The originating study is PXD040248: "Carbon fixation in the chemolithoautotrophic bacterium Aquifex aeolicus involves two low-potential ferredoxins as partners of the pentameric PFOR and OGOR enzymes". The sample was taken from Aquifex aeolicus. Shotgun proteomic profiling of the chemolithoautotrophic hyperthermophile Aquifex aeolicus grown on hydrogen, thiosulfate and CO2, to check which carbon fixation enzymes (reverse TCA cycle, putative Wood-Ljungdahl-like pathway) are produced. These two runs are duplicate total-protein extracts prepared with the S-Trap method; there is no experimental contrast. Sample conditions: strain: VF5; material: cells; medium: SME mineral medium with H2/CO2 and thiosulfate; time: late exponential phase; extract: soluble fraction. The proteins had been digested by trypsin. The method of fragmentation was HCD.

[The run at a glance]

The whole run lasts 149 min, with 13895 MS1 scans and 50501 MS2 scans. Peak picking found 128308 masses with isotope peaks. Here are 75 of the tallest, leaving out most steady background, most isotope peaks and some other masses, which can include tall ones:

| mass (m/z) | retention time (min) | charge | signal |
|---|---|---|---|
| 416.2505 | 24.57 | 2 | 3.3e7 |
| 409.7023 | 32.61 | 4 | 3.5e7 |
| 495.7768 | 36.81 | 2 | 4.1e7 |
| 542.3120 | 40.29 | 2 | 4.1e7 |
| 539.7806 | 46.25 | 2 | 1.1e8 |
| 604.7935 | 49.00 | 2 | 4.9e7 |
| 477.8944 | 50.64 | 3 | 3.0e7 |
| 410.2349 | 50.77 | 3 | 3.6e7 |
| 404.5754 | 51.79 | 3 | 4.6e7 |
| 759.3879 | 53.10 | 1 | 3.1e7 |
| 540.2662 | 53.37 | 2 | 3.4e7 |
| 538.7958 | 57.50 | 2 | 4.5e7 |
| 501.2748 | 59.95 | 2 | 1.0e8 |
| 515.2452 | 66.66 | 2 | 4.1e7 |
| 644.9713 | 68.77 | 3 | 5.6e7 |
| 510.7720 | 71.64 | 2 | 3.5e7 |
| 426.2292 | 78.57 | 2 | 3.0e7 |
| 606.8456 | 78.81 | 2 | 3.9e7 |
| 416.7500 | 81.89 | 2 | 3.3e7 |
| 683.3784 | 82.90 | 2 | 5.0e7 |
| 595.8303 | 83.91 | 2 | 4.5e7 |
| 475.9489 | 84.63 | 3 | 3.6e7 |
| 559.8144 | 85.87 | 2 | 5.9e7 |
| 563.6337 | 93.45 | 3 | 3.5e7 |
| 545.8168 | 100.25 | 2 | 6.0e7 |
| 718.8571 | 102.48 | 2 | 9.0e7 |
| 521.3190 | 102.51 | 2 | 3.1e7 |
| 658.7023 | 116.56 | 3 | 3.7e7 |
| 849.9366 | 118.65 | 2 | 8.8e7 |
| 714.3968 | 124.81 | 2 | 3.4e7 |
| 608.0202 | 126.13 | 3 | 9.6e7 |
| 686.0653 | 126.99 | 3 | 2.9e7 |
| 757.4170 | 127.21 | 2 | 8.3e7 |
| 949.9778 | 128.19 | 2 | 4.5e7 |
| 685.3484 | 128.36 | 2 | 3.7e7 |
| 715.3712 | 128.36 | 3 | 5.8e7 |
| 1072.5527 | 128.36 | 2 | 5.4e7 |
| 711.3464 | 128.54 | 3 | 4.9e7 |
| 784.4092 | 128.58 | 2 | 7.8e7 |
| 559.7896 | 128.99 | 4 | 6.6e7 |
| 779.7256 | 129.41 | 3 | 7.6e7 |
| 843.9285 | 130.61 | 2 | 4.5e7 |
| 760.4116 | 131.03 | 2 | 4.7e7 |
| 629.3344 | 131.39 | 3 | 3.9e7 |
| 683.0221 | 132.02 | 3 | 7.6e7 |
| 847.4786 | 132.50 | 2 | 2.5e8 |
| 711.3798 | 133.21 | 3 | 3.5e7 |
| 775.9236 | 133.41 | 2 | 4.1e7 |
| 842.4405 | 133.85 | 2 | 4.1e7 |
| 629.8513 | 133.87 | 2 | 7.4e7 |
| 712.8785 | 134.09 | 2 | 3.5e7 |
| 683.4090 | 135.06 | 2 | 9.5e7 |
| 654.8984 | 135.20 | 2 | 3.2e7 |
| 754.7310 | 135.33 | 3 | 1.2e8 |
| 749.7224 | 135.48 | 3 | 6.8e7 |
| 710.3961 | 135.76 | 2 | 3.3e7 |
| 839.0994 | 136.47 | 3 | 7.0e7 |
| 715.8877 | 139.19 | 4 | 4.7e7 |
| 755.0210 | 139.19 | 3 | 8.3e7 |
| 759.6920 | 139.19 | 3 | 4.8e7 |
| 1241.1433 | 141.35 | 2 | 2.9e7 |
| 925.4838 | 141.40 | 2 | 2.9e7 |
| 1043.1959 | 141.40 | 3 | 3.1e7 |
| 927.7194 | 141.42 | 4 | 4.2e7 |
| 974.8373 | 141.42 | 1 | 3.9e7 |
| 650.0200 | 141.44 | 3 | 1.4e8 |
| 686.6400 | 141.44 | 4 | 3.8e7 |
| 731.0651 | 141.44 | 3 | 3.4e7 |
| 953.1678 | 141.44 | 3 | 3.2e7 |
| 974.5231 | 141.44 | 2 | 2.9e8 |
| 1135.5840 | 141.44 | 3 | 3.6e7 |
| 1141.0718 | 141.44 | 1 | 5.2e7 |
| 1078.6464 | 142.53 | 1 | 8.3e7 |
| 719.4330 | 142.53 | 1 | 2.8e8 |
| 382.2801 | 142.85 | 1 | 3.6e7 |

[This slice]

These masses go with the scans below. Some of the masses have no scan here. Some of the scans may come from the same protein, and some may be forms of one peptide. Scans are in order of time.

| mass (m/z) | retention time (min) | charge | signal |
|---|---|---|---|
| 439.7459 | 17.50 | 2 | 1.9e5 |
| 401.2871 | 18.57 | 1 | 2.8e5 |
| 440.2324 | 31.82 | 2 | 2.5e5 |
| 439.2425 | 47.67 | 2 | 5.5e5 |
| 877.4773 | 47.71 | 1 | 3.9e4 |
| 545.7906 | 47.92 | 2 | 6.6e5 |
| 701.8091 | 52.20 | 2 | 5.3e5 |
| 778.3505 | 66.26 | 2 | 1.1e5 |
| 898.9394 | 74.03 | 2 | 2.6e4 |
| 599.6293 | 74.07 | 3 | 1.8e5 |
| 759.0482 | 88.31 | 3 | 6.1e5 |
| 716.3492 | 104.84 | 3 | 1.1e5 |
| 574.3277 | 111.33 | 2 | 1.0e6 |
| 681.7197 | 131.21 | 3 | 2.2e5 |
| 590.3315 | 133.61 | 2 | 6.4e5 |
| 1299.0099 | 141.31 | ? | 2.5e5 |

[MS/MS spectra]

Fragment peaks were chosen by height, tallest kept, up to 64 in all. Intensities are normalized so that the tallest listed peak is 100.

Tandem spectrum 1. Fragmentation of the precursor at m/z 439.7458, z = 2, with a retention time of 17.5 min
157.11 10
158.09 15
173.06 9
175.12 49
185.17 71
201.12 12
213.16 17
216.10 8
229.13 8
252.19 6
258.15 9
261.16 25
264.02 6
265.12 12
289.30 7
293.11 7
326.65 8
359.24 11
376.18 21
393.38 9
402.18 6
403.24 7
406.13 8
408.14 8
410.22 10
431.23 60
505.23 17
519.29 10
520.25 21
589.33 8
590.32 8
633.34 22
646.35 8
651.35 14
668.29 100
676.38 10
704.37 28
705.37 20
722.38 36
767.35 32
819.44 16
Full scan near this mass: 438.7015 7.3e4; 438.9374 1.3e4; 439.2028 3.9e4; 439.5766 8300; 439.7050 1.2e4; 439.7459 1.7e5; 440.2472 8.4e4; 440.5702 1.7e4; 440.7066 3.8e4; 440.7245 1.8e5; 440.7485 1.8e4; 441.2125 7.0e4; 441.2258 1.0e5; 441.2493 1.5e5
Peptide: RAYELAR
Confidence in the match: 99%
Source protein: tRNA pseudouridine synthase B (truB, O66922)
Matched peaks:
157.11 10 y1-H2O
158.09 15 y1-NH3
173.06 9 unassigned
175.12 49 y1
185.17 71 unassigned
201.12 12 unassigned
213.16 17 unassigned
216.10 8 unassigned
229.13 8 y2-NH3
252.19 6 unassigned
258.15 9 unassigned
261.16 25 unassigned
264.02 6 unassigned
265.12 12 unassigned
289.30 7 unassigned
293.11 7 unassigned
326.65 8 unassigned
359.24 11 y3
376.18 21 unassigned
393.38 9 unassigned
402.18 6 unassigned
403.24 7 unassigned
406.13 8 unassigned
408.14 8 unassigned
410.22 10 unassigned
431.23 60 prec-NH3^2+
505.23 17 unassigned
519.29 10 unassigned
520.25 21 b4
589.33 8 unassigned
590.32 8 unassigned
633.34 22 b5
646.35 8 unassigned
651.35 14 y5
668.29 100 unassigned
676.38 10 a6
704.37 28 b6
705.37 20 unassigned
722.38 36 y6
767.35 32 unassigned
819.44 16 unassigned
Likely also present: IVYEDNK [z=2] - b2 at 213.16 | y2 at 261.16 | y3 at 376.18 | y4 at 505.23 | y5 at 668.29 | y6 at 767.35

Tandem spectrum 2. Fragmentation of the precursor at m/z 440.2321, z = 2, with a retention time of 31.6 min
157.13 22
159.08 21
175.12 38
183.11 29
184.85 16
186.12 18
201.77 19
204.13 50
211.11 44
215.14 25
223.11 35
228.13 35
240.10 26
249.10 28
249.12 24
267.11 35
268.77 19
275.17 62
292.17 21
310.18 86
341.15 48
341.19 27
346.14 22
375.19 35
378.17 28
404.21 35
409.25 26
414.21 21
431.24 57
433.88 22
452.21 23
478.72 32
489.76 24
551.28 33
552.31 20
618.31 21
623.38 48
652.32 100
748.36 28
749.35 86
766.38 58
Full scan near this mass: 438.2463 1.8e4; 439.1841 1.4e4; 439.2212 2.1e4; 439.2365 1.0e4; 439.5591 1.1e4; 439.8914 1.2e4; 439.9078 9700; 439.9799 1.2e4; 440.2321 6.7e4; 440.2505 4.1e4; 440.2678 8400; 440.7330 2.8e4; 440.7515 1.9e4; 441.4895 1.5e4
Peptide: LNTFEAGK
Confidence in the match: 99%
Source protein: tRNA pseudouridine synthase B (truB, O66922)
Matched peaks:
157.13 22 unassigned
159.08 21 unassigned
175.12 38 unassigned
183.11 29 unassigned
184.85 16 unassigned
186.12 18 y2-H2O
201.77 19 unassigned
204.13 50 y2
211.11 44 b2-NH3
215.14 25 unassigned
223.11 35 unassigned
228.13 35 b2
240.10 26 unassigned
249.10 28 unassigned
249.12 24 unassigned
267.11 35 unassigned
268.77 19 unassigned
275.17 62 y3
292.17 21 unassigned
310.18 86 unassigned
341.15 48 unassigned
341.19 27 unassigned
346.14 22 unassigned
375.19 35 unassigned
378.17 28 TFE internal
404.21 35 y4
409.25 26 unassigned
414.21 21 unassigned
431.24 57 unassigned
433.88 22 unassigned
452.21 23 unassigned
478.72 32 unassigned
489.76 24 unassigned
551.28 33 y5
552.31 20 unassigned
618.31 21 unassigned
623.38 48 unassigned
652.32 100 y6
748.36 28 y7-H2O
749.35 86 y7-NH3
766.38 58 y7

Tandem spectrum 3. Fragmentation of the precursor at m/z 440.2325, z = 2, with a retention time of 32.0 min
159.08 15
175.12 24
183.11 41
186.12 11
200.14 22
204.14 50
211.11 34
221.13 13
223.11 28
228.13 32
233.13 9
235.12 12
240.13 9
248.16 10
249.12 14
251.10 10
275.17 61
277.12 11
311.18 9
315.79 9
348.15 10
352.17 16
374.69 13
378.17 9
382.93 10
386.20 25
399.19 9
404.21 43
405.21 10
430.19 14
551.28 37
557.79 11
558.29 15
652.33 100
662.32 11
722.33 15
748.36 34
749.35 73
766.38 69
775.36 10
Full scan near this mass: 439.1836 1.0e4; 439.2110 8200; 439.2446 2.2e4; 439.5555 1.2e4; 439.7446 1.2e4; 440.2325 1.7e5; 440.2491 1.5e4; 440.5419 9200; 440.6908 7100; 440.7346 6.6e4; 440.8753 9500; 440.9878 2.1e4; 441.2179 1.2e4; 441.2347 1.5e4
Same precursor as scan 2 and at about the same time. The peaks in common include that scan's b2, y2, y3, y4, y5, y6 and y7.
Peptide: LNTFEAGK
Confidence in the match: 99%
Source protein: tRNA pseudouridine synthase B (truB, O66922)
Matched peaks:
159.08 15 unassigned
175.12 24 unassigned
183.11 41 unassigned
186.12 11 y2-H2O
200.14 22 a2
204.14 50 y2
211.11 34 b2-NH3
221.13 13 TF-CO internal
223.11 28 unassigned
228.13 32 b2
233.13 9 unassigned
235.12 12 unassigned
240.13 9 unassigned
248.16 10 unassigned
249.12 14 TF internal
251.10 10 unassigned
275.17 61 y3
277.12 11 FE internal
311.18 9 unassigned
315.79 9 unassigned
348.15 10 FEA internal
352.17 16 unassigned
374.69 13 y7-H2O^2+
378.17 9 TFE internal
382.93 10 unassigned
386.20 25 y4-H2O
399.19 9 unassigned
404.21 43 y4
405.21 10 unassigned
430.19 14 unassigned
551.28 37 y5
557.79 11 unassigned
558.29 15 unassigned
652.33 100 y6
662.32 11 unassigned
722.33 15 unassigned
748.36 34 y7-H2O
749.35 73 y7-NH3
766.38 69 y7
775.36 10 unassigned

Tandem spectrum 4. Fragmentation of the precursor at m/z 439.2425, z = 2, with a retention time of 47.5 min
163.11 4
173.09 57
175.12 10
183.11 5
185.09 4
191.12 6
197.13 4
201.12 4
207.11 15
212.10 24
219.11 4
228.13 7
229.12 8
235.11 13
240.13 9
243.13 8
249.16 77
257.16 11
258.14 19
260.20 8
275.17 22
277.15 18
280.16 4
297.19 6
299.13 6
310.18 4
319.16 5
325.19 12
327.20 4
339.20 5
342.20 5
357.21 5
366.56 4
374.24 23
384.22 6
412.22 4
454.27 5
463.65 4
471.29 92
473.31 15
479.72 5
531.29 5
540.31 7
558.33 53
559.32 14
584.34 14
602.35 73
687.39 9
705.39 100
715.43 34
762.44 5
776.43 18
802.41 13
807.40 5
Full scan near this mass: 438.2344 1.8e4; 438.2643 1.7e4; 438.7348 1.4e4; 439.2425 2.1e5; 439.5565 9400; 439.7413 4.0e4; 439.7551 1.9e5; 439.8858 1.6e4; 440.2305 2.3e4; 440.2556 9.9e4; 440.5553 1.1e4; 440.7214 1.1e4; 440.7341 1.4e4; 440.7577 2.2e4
Peptide: TAFSPNIK
Confidence in the match: 99%
Source protein: N-methylhydantoinase B (hyuB, O67754)
Matched peaks:
163.11 4 unassigned
173.09 57 b2
175.12 10 unassigned
183.11 5 unassigned
185.09 4 SP internal
191.12 6 AF-CO internal
197.13 4 unassigned
201.12 4 unassigned
207.11 15 FS-CO internal
212.10 24 PN internal
219.11 4 AF internal
228.13 7 NI internal
229.12 8 unassigned
235.11 13 FS internal
240.13 9 unassigned
243.13 8 unassigned
249.16 77 unassigned
257.16 11 unassigned
258.14 19 unassigned
260.20 8 y2
275.17 22 unassigned
277.15 18 unassigned
280.16 4 unassigned
297.19 6 unassigned
299.13 6 SPN internal
310.18 4 unassigned
319.16 5 unassigned
325.19 12 PNI internal
327.20 4 unassigned
339.20 5 unassigned
342.20 5 unassigned
357.21 5 y3-NH3
366.56 4 unassigned
374.24 23 y3
384.22 6 unassigned
412.22 4 SPNI internal
454.27 5 y4-NH3
463.65 4 unassigned
471.29 92 y4
473.31 15 unassigned
479.72 5 unassigned
531.29 5 unassigned
540.31 7 y5-H2O
558.33 53 y5
559.32 14 unassigned
584.34 14 unassigned
602.35 73 unassigned
687.39 9 y6-H2O
705.39 100 y6
715.43 34 unassigned
762.44 5 unassigned
776.43 18 y7
802.41 13 unassigned
807.40 5 unassigned

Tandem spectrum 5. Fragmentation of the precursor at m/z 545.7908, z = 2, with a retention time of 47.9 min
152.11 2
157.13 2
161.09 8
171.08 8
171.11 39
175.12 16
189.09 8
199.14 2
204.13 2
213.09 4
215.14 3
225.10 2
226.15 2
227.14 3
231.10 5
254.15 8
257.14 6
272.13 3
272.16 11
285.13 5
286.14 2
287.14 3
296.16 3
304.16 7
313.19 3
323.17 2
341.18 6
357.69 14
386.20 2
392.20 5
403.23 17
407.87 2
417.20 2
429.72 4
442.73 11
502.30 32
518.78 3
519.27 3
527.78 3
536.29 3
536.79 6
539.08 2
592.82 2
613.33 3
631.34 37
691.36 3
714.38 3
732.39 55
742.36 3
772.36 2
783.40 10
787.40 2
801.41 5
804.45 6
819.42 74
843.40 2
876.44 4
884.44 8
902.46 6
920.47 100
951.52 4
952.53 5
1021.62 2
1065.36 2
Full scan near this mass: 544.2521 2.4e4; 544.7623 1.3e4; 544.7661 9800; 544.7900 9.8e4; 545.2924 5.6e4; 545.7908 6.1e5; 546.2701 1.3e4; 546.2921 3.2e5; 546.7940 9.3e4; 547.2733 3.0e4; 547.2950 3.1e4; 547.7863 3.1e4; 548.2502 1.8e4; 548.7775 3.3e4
Peptide: GITSTEVVER
Confidence in the match: 99%
Source protein: tRNA pseudouridine synthase B (truB, O66922)
Matched peaks:
152.11 2 unassigned
157.13 2 unassigned
161.09 8 TS-CO internal
171.08 8 TS-H2O internal
171.11 39 b2
175.12 16 y1
189.09 8 TS internal
199.14 2 VV internal
204.13 2 unassigned
213.09 4 TE-H2O internal
215.14 3 IT internal
225.10 2 unassigned
226.15 2 unassigned
227.14 3 unassigned
231.10 5 TE internal
254.15 8 b3-H2O
257.14 6 unassigned
272.13 3 unassigned
272.16 11 b3
285.13 5 unassigned
286.14 2 unassigned
287.14 3 y2-NH3
296.16 3 unassigned
304.16 7 y2
313.19 3 unassigned
323.17 2 unassigned
341.18 6 b4-H2O
357.69 14 y6-H2O^2+
386.20 2 y3-NH3
392.20 5 unassigned
403.23 17 y3
407.87 2 unassigned
417.20 2 unassigned
429.72 4 unassigned
442.73 11 unassigned
502.30 32 y4
518.78 3 unassigned
519.27 3 unassigned
527.78 3 unassigned
536.29 3 unassigned
536.79 6 prec-H2O^2+
539.08 2 unassigned
592.82 2 unassigned
613.33 3 y5-H2O
631.34 37 y5
691.36 3 unassigned
714.38 3 y6-H2O
732.39 55 y6
742.36 3 unassigned
772.36 2 unassigned
783.40 10 unassigned
787.40 2 unassigned
801.41 5 y7-H2O
804.45 6 unassigned
819.42 74 y7
843.40 2 unassigned
876.44 4 unassigned
884.44 8 unassigned
902.46 6 y8-H2O
920.47 100 y8
951.52 4 unassigned
952.53 5 unassigned
1021.62 2 unassigned
1065.36 2 unassigned

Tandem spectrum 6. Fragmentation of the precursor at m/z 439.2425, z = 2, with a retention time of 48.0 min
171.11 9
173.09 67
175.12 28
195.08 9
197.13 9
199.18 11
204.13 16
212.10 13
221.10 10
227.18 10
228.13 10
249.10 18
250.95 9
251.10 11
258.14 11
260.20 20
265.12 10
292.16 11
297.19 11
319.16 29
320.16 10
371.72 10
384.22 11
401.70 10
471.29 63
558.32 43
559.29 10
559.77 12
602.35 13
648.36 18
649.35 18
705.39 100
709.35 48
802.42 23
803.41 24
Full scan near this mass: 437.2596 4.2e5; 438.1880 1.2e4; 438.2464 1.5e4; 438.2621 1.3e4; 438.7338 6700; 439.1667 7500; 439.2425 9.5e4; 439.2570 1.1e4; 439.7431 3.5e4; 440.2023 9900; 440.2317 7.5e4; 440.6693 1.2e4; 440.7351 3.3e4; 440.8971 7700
The same precursor as scan 4. Shared peaks include scan 4's b2, y2, y4, y5 and y6.
Peptide: TAFSPNIK
Confidence in the match: 99%
Source protein: N-methylhydantoinase B (hyuB, O67754)
Matched peaks:
171.11 9 unassigned
173.09 67 b2
175.12 28 unassigned
195.08 9 unassigned
197.13 9 unassigned
199.18 11 unassigned
204.13 16 unassigned
212.10 13 PN internal
221.10 10 unassigned
227.18 10 unassigned
228.13 10 NI internal
249.10 18 unassigned
250.95 9 unassigned
251.10 11 unassigned
258.14 11 unassigned
260.20 20 y2
265.12 10 unassigned
292.16 11 a3
297.19 11 unassigned
319.16 29 unassigned
320.16 10 b3
371.72 10 unassigned
384.22 11 unassigned
401.70 10 unassigned
471.29 63 y4
558.32 43 y5
559.29 10 unassigned
559.77 12 unassigned
602.35 13 unassigned
648.36 18 unassigned
649.35 18 unassigned
705.39 100 y6
709.35 48 unassigned
802.42 23 unassigned
803.41 24 unassigned

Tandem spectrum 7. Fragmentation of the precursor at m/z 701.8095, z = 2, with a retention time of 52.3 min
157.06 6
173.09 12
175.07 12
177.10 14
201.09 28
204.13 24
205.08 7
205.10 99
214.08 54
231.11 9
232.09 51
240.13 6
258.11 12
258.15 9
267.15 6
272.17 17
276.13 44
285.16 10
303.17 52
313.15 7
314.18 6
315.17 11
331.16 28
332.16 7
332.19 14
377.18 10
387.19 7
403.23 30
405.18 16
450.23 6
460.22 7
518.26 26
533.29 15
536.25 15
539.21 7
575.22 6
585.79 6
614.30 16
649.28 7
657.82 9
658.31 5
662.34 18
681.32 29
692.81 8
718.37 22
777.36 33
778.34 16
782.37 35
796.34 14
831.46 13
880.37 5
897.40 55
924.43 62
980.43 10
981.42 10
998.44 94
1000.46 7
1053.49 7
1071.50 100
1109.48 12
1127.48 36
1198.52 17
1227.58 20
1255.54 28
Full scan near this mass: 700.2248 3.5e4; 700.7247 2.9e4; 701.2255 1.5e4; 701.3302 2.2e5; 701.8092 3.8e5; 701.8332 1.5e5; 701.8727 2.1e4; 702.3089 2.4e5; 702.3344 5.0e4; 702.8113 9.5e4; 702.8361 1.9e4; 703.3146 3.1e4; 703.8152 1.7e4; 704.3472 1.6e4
Peptide: FGAETDTYDAQGK
Confidence in the match: 99%
Source protein: tRNA pseudouridine synthase B (truB, O66922)
Matched peaks:
157.06 6 unassigned
173.09 12 AE-CO internal
175.07 12 unassigned
177.10 14 a2
201.09 28 AE internal
204.13 24 y2
205.08 7 unassigned
205.10 99 b2
214.08 54 unassigned
231.11 9 unassigned
232.09 51 unassigned
240.13 6 unassigned
258.11 12 GAE internal
258.15 9 unassigned
267.15 6 unassigned
272.17 17 unassigned
276.13 44 b3
285.16 10 unassigned
303.17 52 unassigned
313.15 7 unassigned
314.18 6 y3-H2O
315.17 11 y3-NH3
331.16 28 unassigned
332.16 7 y6-H2O^2+
332.19 14 y3
377.18 10 a4
387.19 7 unassigned
403.23 30 y4
405.18 16 b4
450.23 6 unassigned
460.22 7 unassigned
518.26 26 y5
533.29 15 unassigned
536.25 15 unassigned
539.21 7 unassigned
575.22 6 unassigned
585.79 6 unassigned
614.30 16 unassigned
649.28 7 unassigned
657.82 9 unassigned
658.31 5 unassigned
662.34 18 unassigned
681.32 29 y6
692.81 8 prec-H2O^2+
718.37 22 unassigned
777.36 33 unassigned
778.34 16 unassigned
782.37 35 y7
796.34 14 unassigned
831.46 13 unassigned
880.37 5 y8-NH3
897.40 55 y8
924.43 62 unassigned
980.43 10 y9-H2O
981.42 10 y9-NH3
998.44 94 y9
1000.46 7 unassigned
1053.49 7 unassigned
1071.50 100 unassigned
1109.48 12 y10-H2O
1127.48 36 y10
1198.52 17 y11
1227.58 20 unassigned
1255.54 28 y12
Likely also present: SSGVFFDEKEEK [z=2] - b2 at 175.07 | b3 at 232.09 | b4 at 331.16 | y4 at 533.29 | y5 at 662.34 | y6 at 777.36 | y7 at 924.43 | y8 at 1071.50

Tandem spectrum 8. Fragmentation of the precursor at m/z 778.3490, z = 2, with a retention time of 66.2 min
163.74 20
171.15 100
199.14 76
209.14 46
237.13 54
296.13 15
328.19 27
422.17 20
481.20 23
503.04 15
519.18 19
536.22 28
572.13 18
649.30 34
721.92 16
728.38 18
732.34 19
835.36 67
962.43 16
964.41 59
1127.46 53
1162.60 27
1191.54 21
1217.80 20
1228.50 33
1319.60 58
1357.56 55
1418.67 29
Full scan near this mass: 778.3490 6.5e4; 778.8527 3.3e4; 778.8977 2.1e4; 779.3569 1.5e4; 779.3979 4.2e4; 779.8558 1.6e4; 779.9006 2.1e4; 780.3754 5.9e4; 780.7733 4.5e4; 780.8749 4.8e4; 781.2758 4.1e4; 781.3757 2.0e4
Peptide: VVETYEGELNC(cam)DK
Confidence in the match: 99%
Source protein: tRNA pseudouridine synthase B (truB, O66922)
Matched peaks:
163.74 20 unassigned
171.15 100 a2
199.14 76 b2
209.14 46 unassigned
237.13 54 unassigned
296.13 15 unassigned
328.19 27 b3
422.17 20 y3
481.20 23 unassigned
503.04 15 unassigned
519.18 19 y4-NH3
536.22 28 y4
572.13 18 unassigned
649.30 34 y5
721.92 16 unassigned
728.38 18 unassigned
732.34 19 unassigned
835.36 67 y7
962.43 16 unassigned
964.41 59 y8
1127.46 53 y9
1162.60 27 unassigned
1191.54 21 unassigned
1217.80 20 unassigned
1228.50 33 unassigned
1319.60 58 unassigned
1357.56 55 y11
1418.67 29 unassigned

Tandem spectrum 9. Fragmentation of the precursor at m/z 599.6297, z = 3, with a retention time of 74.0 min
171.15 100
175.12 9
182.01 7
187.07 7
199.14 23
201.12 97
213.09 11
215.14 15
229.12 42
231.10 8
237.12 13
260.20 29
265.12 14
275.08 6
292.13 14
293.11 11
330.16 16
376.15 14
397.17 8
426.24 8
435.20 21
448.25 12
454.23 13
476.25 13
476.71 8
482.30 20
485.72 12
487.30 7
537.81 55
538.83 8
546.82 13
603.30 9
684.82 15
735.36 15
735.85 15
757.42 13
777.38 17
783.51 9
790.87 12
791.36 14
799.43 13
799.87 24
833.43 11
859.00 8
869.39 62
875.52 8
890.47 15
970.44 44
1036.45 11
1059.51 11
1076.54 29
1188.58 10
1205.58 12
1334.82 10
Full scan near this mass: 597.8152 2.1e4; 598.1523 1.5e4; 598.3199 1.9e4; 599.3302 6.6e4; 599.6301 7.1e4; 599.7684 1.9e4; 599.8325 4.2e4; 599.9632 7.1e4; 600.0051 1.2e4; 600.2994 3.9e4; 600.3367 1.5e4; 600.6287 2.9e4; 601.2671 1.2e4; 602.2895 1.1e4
Compared with scan 8, the neutral mass is about 241.18 Da heavier. The peaks in common include scan 8's b2. Moved by the same mass: scan 8's y4 to 777.38 (y6 here), y5 to 890.47 (y7 here), y7 to 1076.54 (y9 here), y8 to 1205.58 (y10 here).
Peptide: VVETYEGELNC(cam)DKLK
Confidence in the match: 99%
Source protein: tRNA pseudouridine synthase B (truB, O66922)
Matched peaks:
171.15 100 a2
175.12 9 unassigned
182.01 7 unassigned
187.07 7 unassigned
199.14 23 b2
201.12 97 unassigned
213.09 11 unassigned
215.14 15 unassigned
229.12 42 unassigned
231.10 8 unassigned
237.12 13 unassigned
260.20 29 y2
265.12 14 unassigned
275.08 6 unassigned
292.13 14 unassigned
293.11 11 unassigned
330.16 16 VET internal
376.15 14 unassigned
397.17 8 unassigned
426.24 8 unassigned
435.20 21 unassigned
448.25 12 unassigned
454.23 13 unassigned
476.25 13 unassigned
476.71 8 unassigned
482.30 20 unassigned
485.72 12 unassigned
487.30 7 unassigned
537.81 55 unassigned
538.83 8 unassigned
546.82 13 unassigned
603.30 9 y10^2+
684.82 15 y11^2+
735.36 15 y12^2+
735.85 15 unassigned
757.42 13 unassigned
777.38 17 y6
783.51 9 unassigned
790.87 12 y13-H2O^2+
791.36 14 y13-NH3^2+
799.43 13 unassigned
799.87 24 y13^2+
833.43 11 unassigned
859.00 8 unassigned
869.39 62 unassigned
875.52 8 unassigned
890.47 15 y7
970.44 44 unassigned
1036.45 11 unassigned
1059.51 11 y9-NH3
1076.54 29 y9
1188.58 10 y10-NH3
1205.58 12 y10
1334.82 10 unassigned

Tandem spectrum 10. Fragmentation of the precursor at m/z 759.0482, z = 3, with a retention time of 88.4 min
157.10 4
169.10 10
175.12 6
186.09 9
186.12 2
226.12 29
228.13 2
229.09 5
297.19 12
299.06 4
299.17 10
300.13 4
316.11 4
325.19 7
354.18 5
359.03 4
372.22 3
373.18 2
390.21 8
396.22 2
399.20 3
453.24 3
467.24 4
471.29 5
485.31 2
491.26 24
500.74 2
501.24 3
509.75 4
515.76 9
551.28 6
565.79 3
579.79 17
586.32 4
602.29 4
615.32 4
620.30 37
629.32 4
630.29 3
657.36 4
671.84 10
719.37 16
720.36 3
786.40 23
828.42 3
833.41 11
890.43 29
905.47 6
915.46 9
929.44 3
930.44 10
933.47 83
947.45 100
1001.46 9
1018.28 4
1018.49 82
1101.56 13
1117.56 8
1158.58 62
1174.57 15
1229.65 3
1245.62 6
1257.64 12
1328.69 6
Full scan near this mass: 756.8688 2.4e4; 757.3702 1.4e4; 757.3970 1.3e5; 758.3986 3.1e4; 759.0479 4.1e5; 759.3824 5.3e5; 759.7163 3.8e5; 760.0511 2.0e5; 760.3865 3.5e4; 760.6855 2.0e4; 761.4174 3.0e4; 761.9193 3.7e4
Peptide: KGSVVDAEFPAGVAGGNVETSQR
Confidence in the match: 99%
Source protein: N-methylhydantoinase B (hyuB, O67754)
Matched peaks:
157.10 4 GV internal
169.10 10 b2-NH3
175.12 6 y1
186.09 9 AGG internal
186.12 2 b2
226.12 29 PAG internal
228.13 2 AGV internal
229.09 5 GGN internal
297.19 12 unassigned
299.06 4 unassigned
299.17 10 AGVA internal
300.13 4 AGGN internal
316.11 4 DAE internal
325.19 7 PAGV internal
354.18 5 unassigned
359.03 4 unassigned
372.22 3 b4
373.18 2 y3-NH3
390.21 8 y3
396.22 2 PAGVA internal
399.20 3 unassigned
453.24 3 PAGVAG internal
467.24 4 b9^2+
471.29 5 b5
485.31 2 unassigned
491.26 24 y4
500.74 2 y10-H2O^2+
501.24 3 y10-H2O^2+ isotope
509.75 4 y10^2+
515.76 9 b10^2+
551.28 6 b11^2+
565.79 3 unassigned
579.79 17 b12^2+
586.32 4 b6
602.29 4 y5-H2O
615.32 4 unassigned
620.30 37 y5
629.32 4 b13^2+
630.29 3 unassigned
657.36 4 b7
671.84 10 y14^2+
719.37 16 y6
720.36 3 unassigned
786.40 23 b8
828.42 3 b18^2+
833.41 11 y7
890.43 29 y8
905.47 6 a9
915.46 9 b9-H2O
929.44 3 y9-H2O
930.44 10 unassigned
933.47 83 b9
947.45 100 y9
1001.46 9 y10-NH3
1018.28 4 unassigned
1018.49 82 y10
1101.56 13 b11
1117.56 8 y11
1158.58 62 b12
1174.57 15 y12
1229.65 3 a13
1245.62 6 y13
1257.64 12 b13
1328.69 6 b14

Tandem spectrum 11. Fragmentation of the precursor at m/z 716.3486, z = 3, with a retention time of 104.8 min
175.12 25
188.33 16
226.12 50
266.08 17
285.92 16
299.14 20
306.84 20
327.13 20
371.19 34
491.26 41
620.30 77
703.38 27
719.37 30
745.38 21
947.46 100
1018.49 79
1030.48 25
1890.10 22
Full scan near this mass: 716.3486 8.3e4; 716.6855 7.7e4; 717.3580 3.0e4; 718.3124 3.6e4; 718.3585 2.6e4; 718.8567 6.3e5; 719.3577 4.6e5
Against scan 10, the neutral mass is about 128.10 Da lighter. The peaks in common include that scan's y1, y4, y5, y6, y9 and y10. Moved by the same mass: scan 10's b12 to 1030.48 (b11 here).
Peptide: GSVVDAEFPAGVAGGNVETSQR
Confidence in the match: 90%
Source protein: N-methylhydantoinase B (hyuB, O67754)
Matched peaks:
175.12 25 y1
188.33 16 unassigned
226.12 50 b3-H2O
266.08 17 unassigned
285.92 16 unassigned
299.14 20 unassigned
306.84 20 unassigned
327.13 20 unassigned
371.19 34 unassigned
491.26 41 y4
620.30 77 y5
703.38 27 unassigned
719.37 30 y6
745.38 21 y15^2+
947.46 100 y9
1018.49 79 y10
1030.48 25 b11
1890.10 22 unassigned

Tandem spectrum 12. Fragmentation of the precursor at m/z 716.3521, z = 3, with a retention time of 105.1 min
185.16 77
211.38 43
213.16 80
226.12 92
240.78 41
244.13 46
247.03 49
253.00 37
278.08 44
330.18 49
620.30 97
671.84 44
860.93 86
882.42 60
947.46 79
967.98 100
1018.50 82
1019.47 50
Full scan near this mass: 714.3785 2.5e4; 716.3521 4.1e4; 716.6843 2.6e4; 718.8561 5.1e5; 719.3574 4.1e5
The same precursor as scan 11 and at about the same time. Shared peaks include scan 11's y5, y9 and y10.
Peptide: GSVVDAEFPAGVAGGNVETSQR
Confidence in the match: 60%
Source protein: N-methylhydantoinase B (hyuB, O67754), if the peptide is right
Matched peaks:
185.16 77 unassigned
211.38 43 unassigned
213.16 80 unassigned
226.12 92 b3-H2O
240.78 41 unassigned
244.13 46 b3
247.03 49 unassigned
253.00 37 unassigned
278.08 44 unassigned
330.18 49 unassigned
620.30 97 y5
671.84 44 y14^2+
860.93 86 unassigned
882.42 60 unassigned
947.46 79 y9
967.98 100 unassigned
1018.50 82 y10
1019.47 50 unassigned

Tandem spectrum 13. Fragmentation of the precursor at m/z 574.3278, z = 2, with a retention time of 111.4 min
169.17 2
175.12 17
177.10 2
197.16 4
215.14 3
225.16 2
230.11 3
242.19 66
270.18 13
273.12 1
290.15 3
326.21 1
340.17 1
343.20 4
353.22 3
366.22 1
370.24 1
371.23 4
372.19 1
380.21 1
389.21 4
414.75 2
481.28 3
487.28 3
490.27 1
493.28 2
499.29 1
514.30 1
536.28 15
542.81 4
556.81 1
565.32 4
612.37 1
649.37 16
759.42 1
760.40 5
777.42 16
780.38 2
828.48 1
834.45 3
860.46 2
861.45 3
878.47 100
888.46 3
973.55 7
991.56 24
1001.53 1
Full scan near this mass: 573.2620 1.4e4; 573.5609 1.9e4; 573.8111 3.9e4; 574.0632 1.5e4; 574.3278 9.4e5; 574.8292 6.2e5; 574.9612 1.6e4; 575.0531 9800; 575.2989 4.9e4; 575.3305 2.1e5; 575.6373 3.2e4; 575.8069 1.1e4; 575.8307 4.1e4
Peptide: unidentified

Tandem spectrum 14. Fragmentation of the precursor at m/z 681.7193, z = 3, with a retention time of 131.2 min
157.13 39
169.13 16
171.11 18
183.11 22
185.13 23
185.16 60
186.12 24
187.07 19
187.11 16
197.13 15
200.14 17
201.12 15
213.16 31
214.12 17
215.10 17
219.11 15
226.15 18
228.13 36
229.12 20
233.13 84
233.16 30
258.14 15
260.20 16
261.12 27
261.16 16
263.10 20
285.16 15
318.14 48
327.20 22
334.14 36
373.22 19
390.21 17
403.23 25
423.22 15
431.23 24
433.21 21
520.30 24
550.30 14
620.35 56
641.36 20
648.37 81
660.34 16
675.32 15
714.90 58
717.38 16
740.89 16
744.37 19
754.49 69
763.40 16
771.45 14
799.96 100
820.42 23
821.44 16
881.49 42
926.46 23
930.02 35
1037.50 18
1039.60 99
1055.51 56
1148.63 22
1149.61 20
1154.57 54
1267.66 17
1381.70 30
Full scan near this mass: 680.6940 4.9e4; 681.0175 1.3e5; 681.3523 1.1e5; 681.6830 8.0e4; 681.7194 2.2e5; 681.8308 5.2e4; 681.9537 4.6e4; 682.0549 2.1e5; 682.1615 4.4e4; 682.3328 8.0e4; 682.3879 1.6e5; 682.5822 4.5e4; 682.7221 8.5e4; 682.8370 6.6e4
Peptide: LAPYGLFGGKPGMPGINLIK
Confidence in the match: 90%
Source protein: N-methylhydantoinase B (hyuB, O67754)
Matched peaks:
157.13 39 a2
169.13 16 unassigned
171.11 18 unassigned
183.11 22 unassigned
185.13 23 b2
185.16 60 unassigned
186.12 24 unassigned
187.07 19 unassigned
187.11 16 unassigned
197.13 15 unassigned
200.14 17 unassigned
201.12 15 unassigned
213.16 31 unassigned
214.12 17 unassigned
215.10 17 unassigned
219.11 15 unassigned
226.15 18 unassigned
228.13 36 unassigned
229.12 20 unassigned
233.13 84 unassigned
233.16 30 unassigned
258.14 15 unassigned
260.20 16 y2
261.12 27 unassigned
261.16 16 unassigned
263.10 20 unassigned
285.16 15 GIN internal
318.14 48 PYG internal
327.20 22 unassigned
334.14 36 unassigned
373.22 19 unassigned
390.21 17 unassigned
403.23 25 unassigned
423.22 15 unassigned
431.23 24 PYGL internal
433.21 21 unassigned
520.30 24 y10^2+
550.30 14 unassigned
620.35 56 y18^3+
641.36 20 unassigned
648.37 81 unassigned
660.34 16 unassigned
675.32 15 unassigned
714.90 58 y14^2+
717.38 16 unassigned
740.89 16 unassigned
744.37 19 unassigned
754.49 69 y7
763.40 16 unassigned
771.45 14 y15^2+
799.96 100 y16^2+
820.42 23 unassigned
821.44 16 unassigned
881.49 42 y17^2+
926.46 23 unassigned
930.02 35 y18^2+
1037.50 18 unassigned
1039.60 99 y10
1055.51 56 unassigned
1148.63 22 unassigned
1149.61 20 unassigned
1154.57 54 unassigned
1267.66 17 unassigned
1381.70 30 unassigned
Likely also present: GAVDFAVNLVEYDPKFEK [z=3] - b3 at 228.13 | y3 at 423.22 | y5 at 648.37 | b7 at 660.34 | y6 at 763.40 | y7 at 926.46 | y8 at 1055.51 | y9 at 1154.57 | y10 at 1267.66 | y11 at 1381.70

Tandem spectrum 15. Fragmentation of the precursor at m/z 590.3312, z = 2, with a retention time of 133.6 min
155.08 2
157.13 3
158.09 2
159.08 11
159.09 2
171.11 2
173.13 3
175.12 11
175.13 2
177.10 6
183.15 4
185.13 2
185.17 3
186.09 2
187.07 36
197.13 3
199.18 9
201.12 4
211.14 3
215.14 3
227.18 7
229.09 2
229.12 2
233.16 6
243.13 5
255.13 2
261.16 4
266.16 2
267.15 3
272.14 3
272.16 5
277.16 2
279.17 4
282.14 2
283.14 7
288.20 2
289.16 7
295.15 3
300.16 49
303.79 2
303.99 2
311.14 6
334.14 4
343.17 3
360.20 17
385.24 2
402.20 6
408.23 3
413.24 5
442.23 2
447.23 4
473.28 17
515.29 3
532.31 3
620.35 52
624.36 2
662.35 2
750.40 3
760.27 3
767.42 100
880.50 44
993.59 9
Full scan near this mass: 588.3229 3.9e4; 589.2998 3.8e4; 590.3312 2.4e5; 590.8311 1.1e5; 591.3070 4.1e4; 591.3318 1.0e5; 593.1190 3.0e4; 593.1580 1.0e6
Peptide: GELLFFLANR
Confidence in the match: 99%
Source protein: N-methylhydantoinase B (hyuB, O67754)
Matched peaks:
155.08 2 unassigned
157.13 3 LA-CO internal
158.09 2 y1-NH3
159.08 11 a2
159.09 2 unassigned
171.11 2 unassigned
173.13 3 unassigned
175.12 11 y1
175.13 2 unassigned
177.10 6 unassigned
183.15 4 unassigned
185.13 2 LA internal
185.17 3 unassigned
186.09 2 AN internal
187.07 36 b2
197.13 3 unassigned
199.18 9 LL-CO internal
201.12 4 unassigned
211.14 3 unassigned
215.14 3 EL-CO internal
227.18 7 LL internal
229.09 2 unassigned
229.12 2 unassigned
233.16 6 LF-CO internal
243.13 5 EL internal
255.13 2 unassigned
261.16 4 LF internal
266.16 2 unassigned
267.15 3 FF-CO internal
272.14 3 y2-NH3
272.16 5 a3
277.16 2 unassigned
279.17 4 unassigned
282.14 2 b3-H2O
283.14 7 unassigned
288.20 2 unassigned
289.16 7 y2
295.15 3 FF internal
300.16 49 b3
303.79 2 unassigned
303.99 2 unassigned
311.14 6 unassigned
334.14 4 unassigned
343.17 3 y3-NH3
360.20 17 y3
385.24 2 a4
402.20 6 unassigned
408.23 3 LFF internal
413.24 5 b4
442.23 2 unassigned
447.23 4 unassigned
473.28 17 y4
515.29 3 unassigned
532.31 3 unassigned
620.35 52 y5
624.36 2 unassigned
662.35 2 unassigned
750.40 3 unassigned
760.27 3 unassigned
767.42 100 y6
880.50 44 y7
993.59 9 y8

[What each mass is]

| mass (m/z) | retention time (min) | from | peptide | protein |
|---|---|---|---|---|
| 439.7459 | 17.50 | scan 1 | RAYELAR | truB |
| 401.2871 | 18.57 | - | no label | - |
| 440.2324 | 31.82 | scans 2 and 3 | LNTFEAGK | truB |
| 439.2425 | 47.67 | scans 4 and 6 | TAFSPNIK | hyuB |
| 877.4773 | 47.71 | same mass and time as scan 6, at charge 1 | TAFSPNIK | hyuB |
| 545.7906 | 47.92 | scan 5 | GITSTEVVER | truB |
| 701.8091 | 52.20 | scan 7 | FGAETDTYDAQGK | truB |
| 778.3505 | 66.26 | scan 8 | VVETYEGELNC(cam)DK | truB |
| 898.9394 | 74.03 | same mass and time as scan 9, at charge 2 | VVETYEGELNC(cam)DKLK | truB |
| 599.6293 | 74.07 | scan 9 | VVETYEGELNC(cam)DKLK | truB |
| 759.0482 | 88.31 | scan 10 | KGSVVDAEFPAGVAGGNVETSQR | hyuB |
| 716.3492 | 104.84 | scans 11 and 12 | GSVVDAEFPAGVAGGNVETSQR | hyuB |
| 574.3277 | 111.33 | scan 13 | no label | - |
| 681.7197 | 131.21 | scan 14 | LAPYGLFGGKPGMPGINLIK | hyuB |
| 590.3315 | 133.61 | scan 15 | GELLFFLANR | hyuB |
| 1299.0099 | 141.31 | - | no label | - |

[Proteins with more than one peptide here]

- Scans 1, 2, 3, 5, 7, 8 and 9: 6 peptides of tRNA pseudouridine synthase B (truB, O66922). These scans cover residues 12-21, 72-99, 125-131 and 236-243 of its 287 residues.
- Scans 4, 6, 10, 11, 14 and 15: 5 peptides of N-methylhydantoinase B (hyuB, O67754). These scans cover residues 28-35, 111-120, 316-338 and 466-485 of its 521 residues. Scan 12 may belong here too.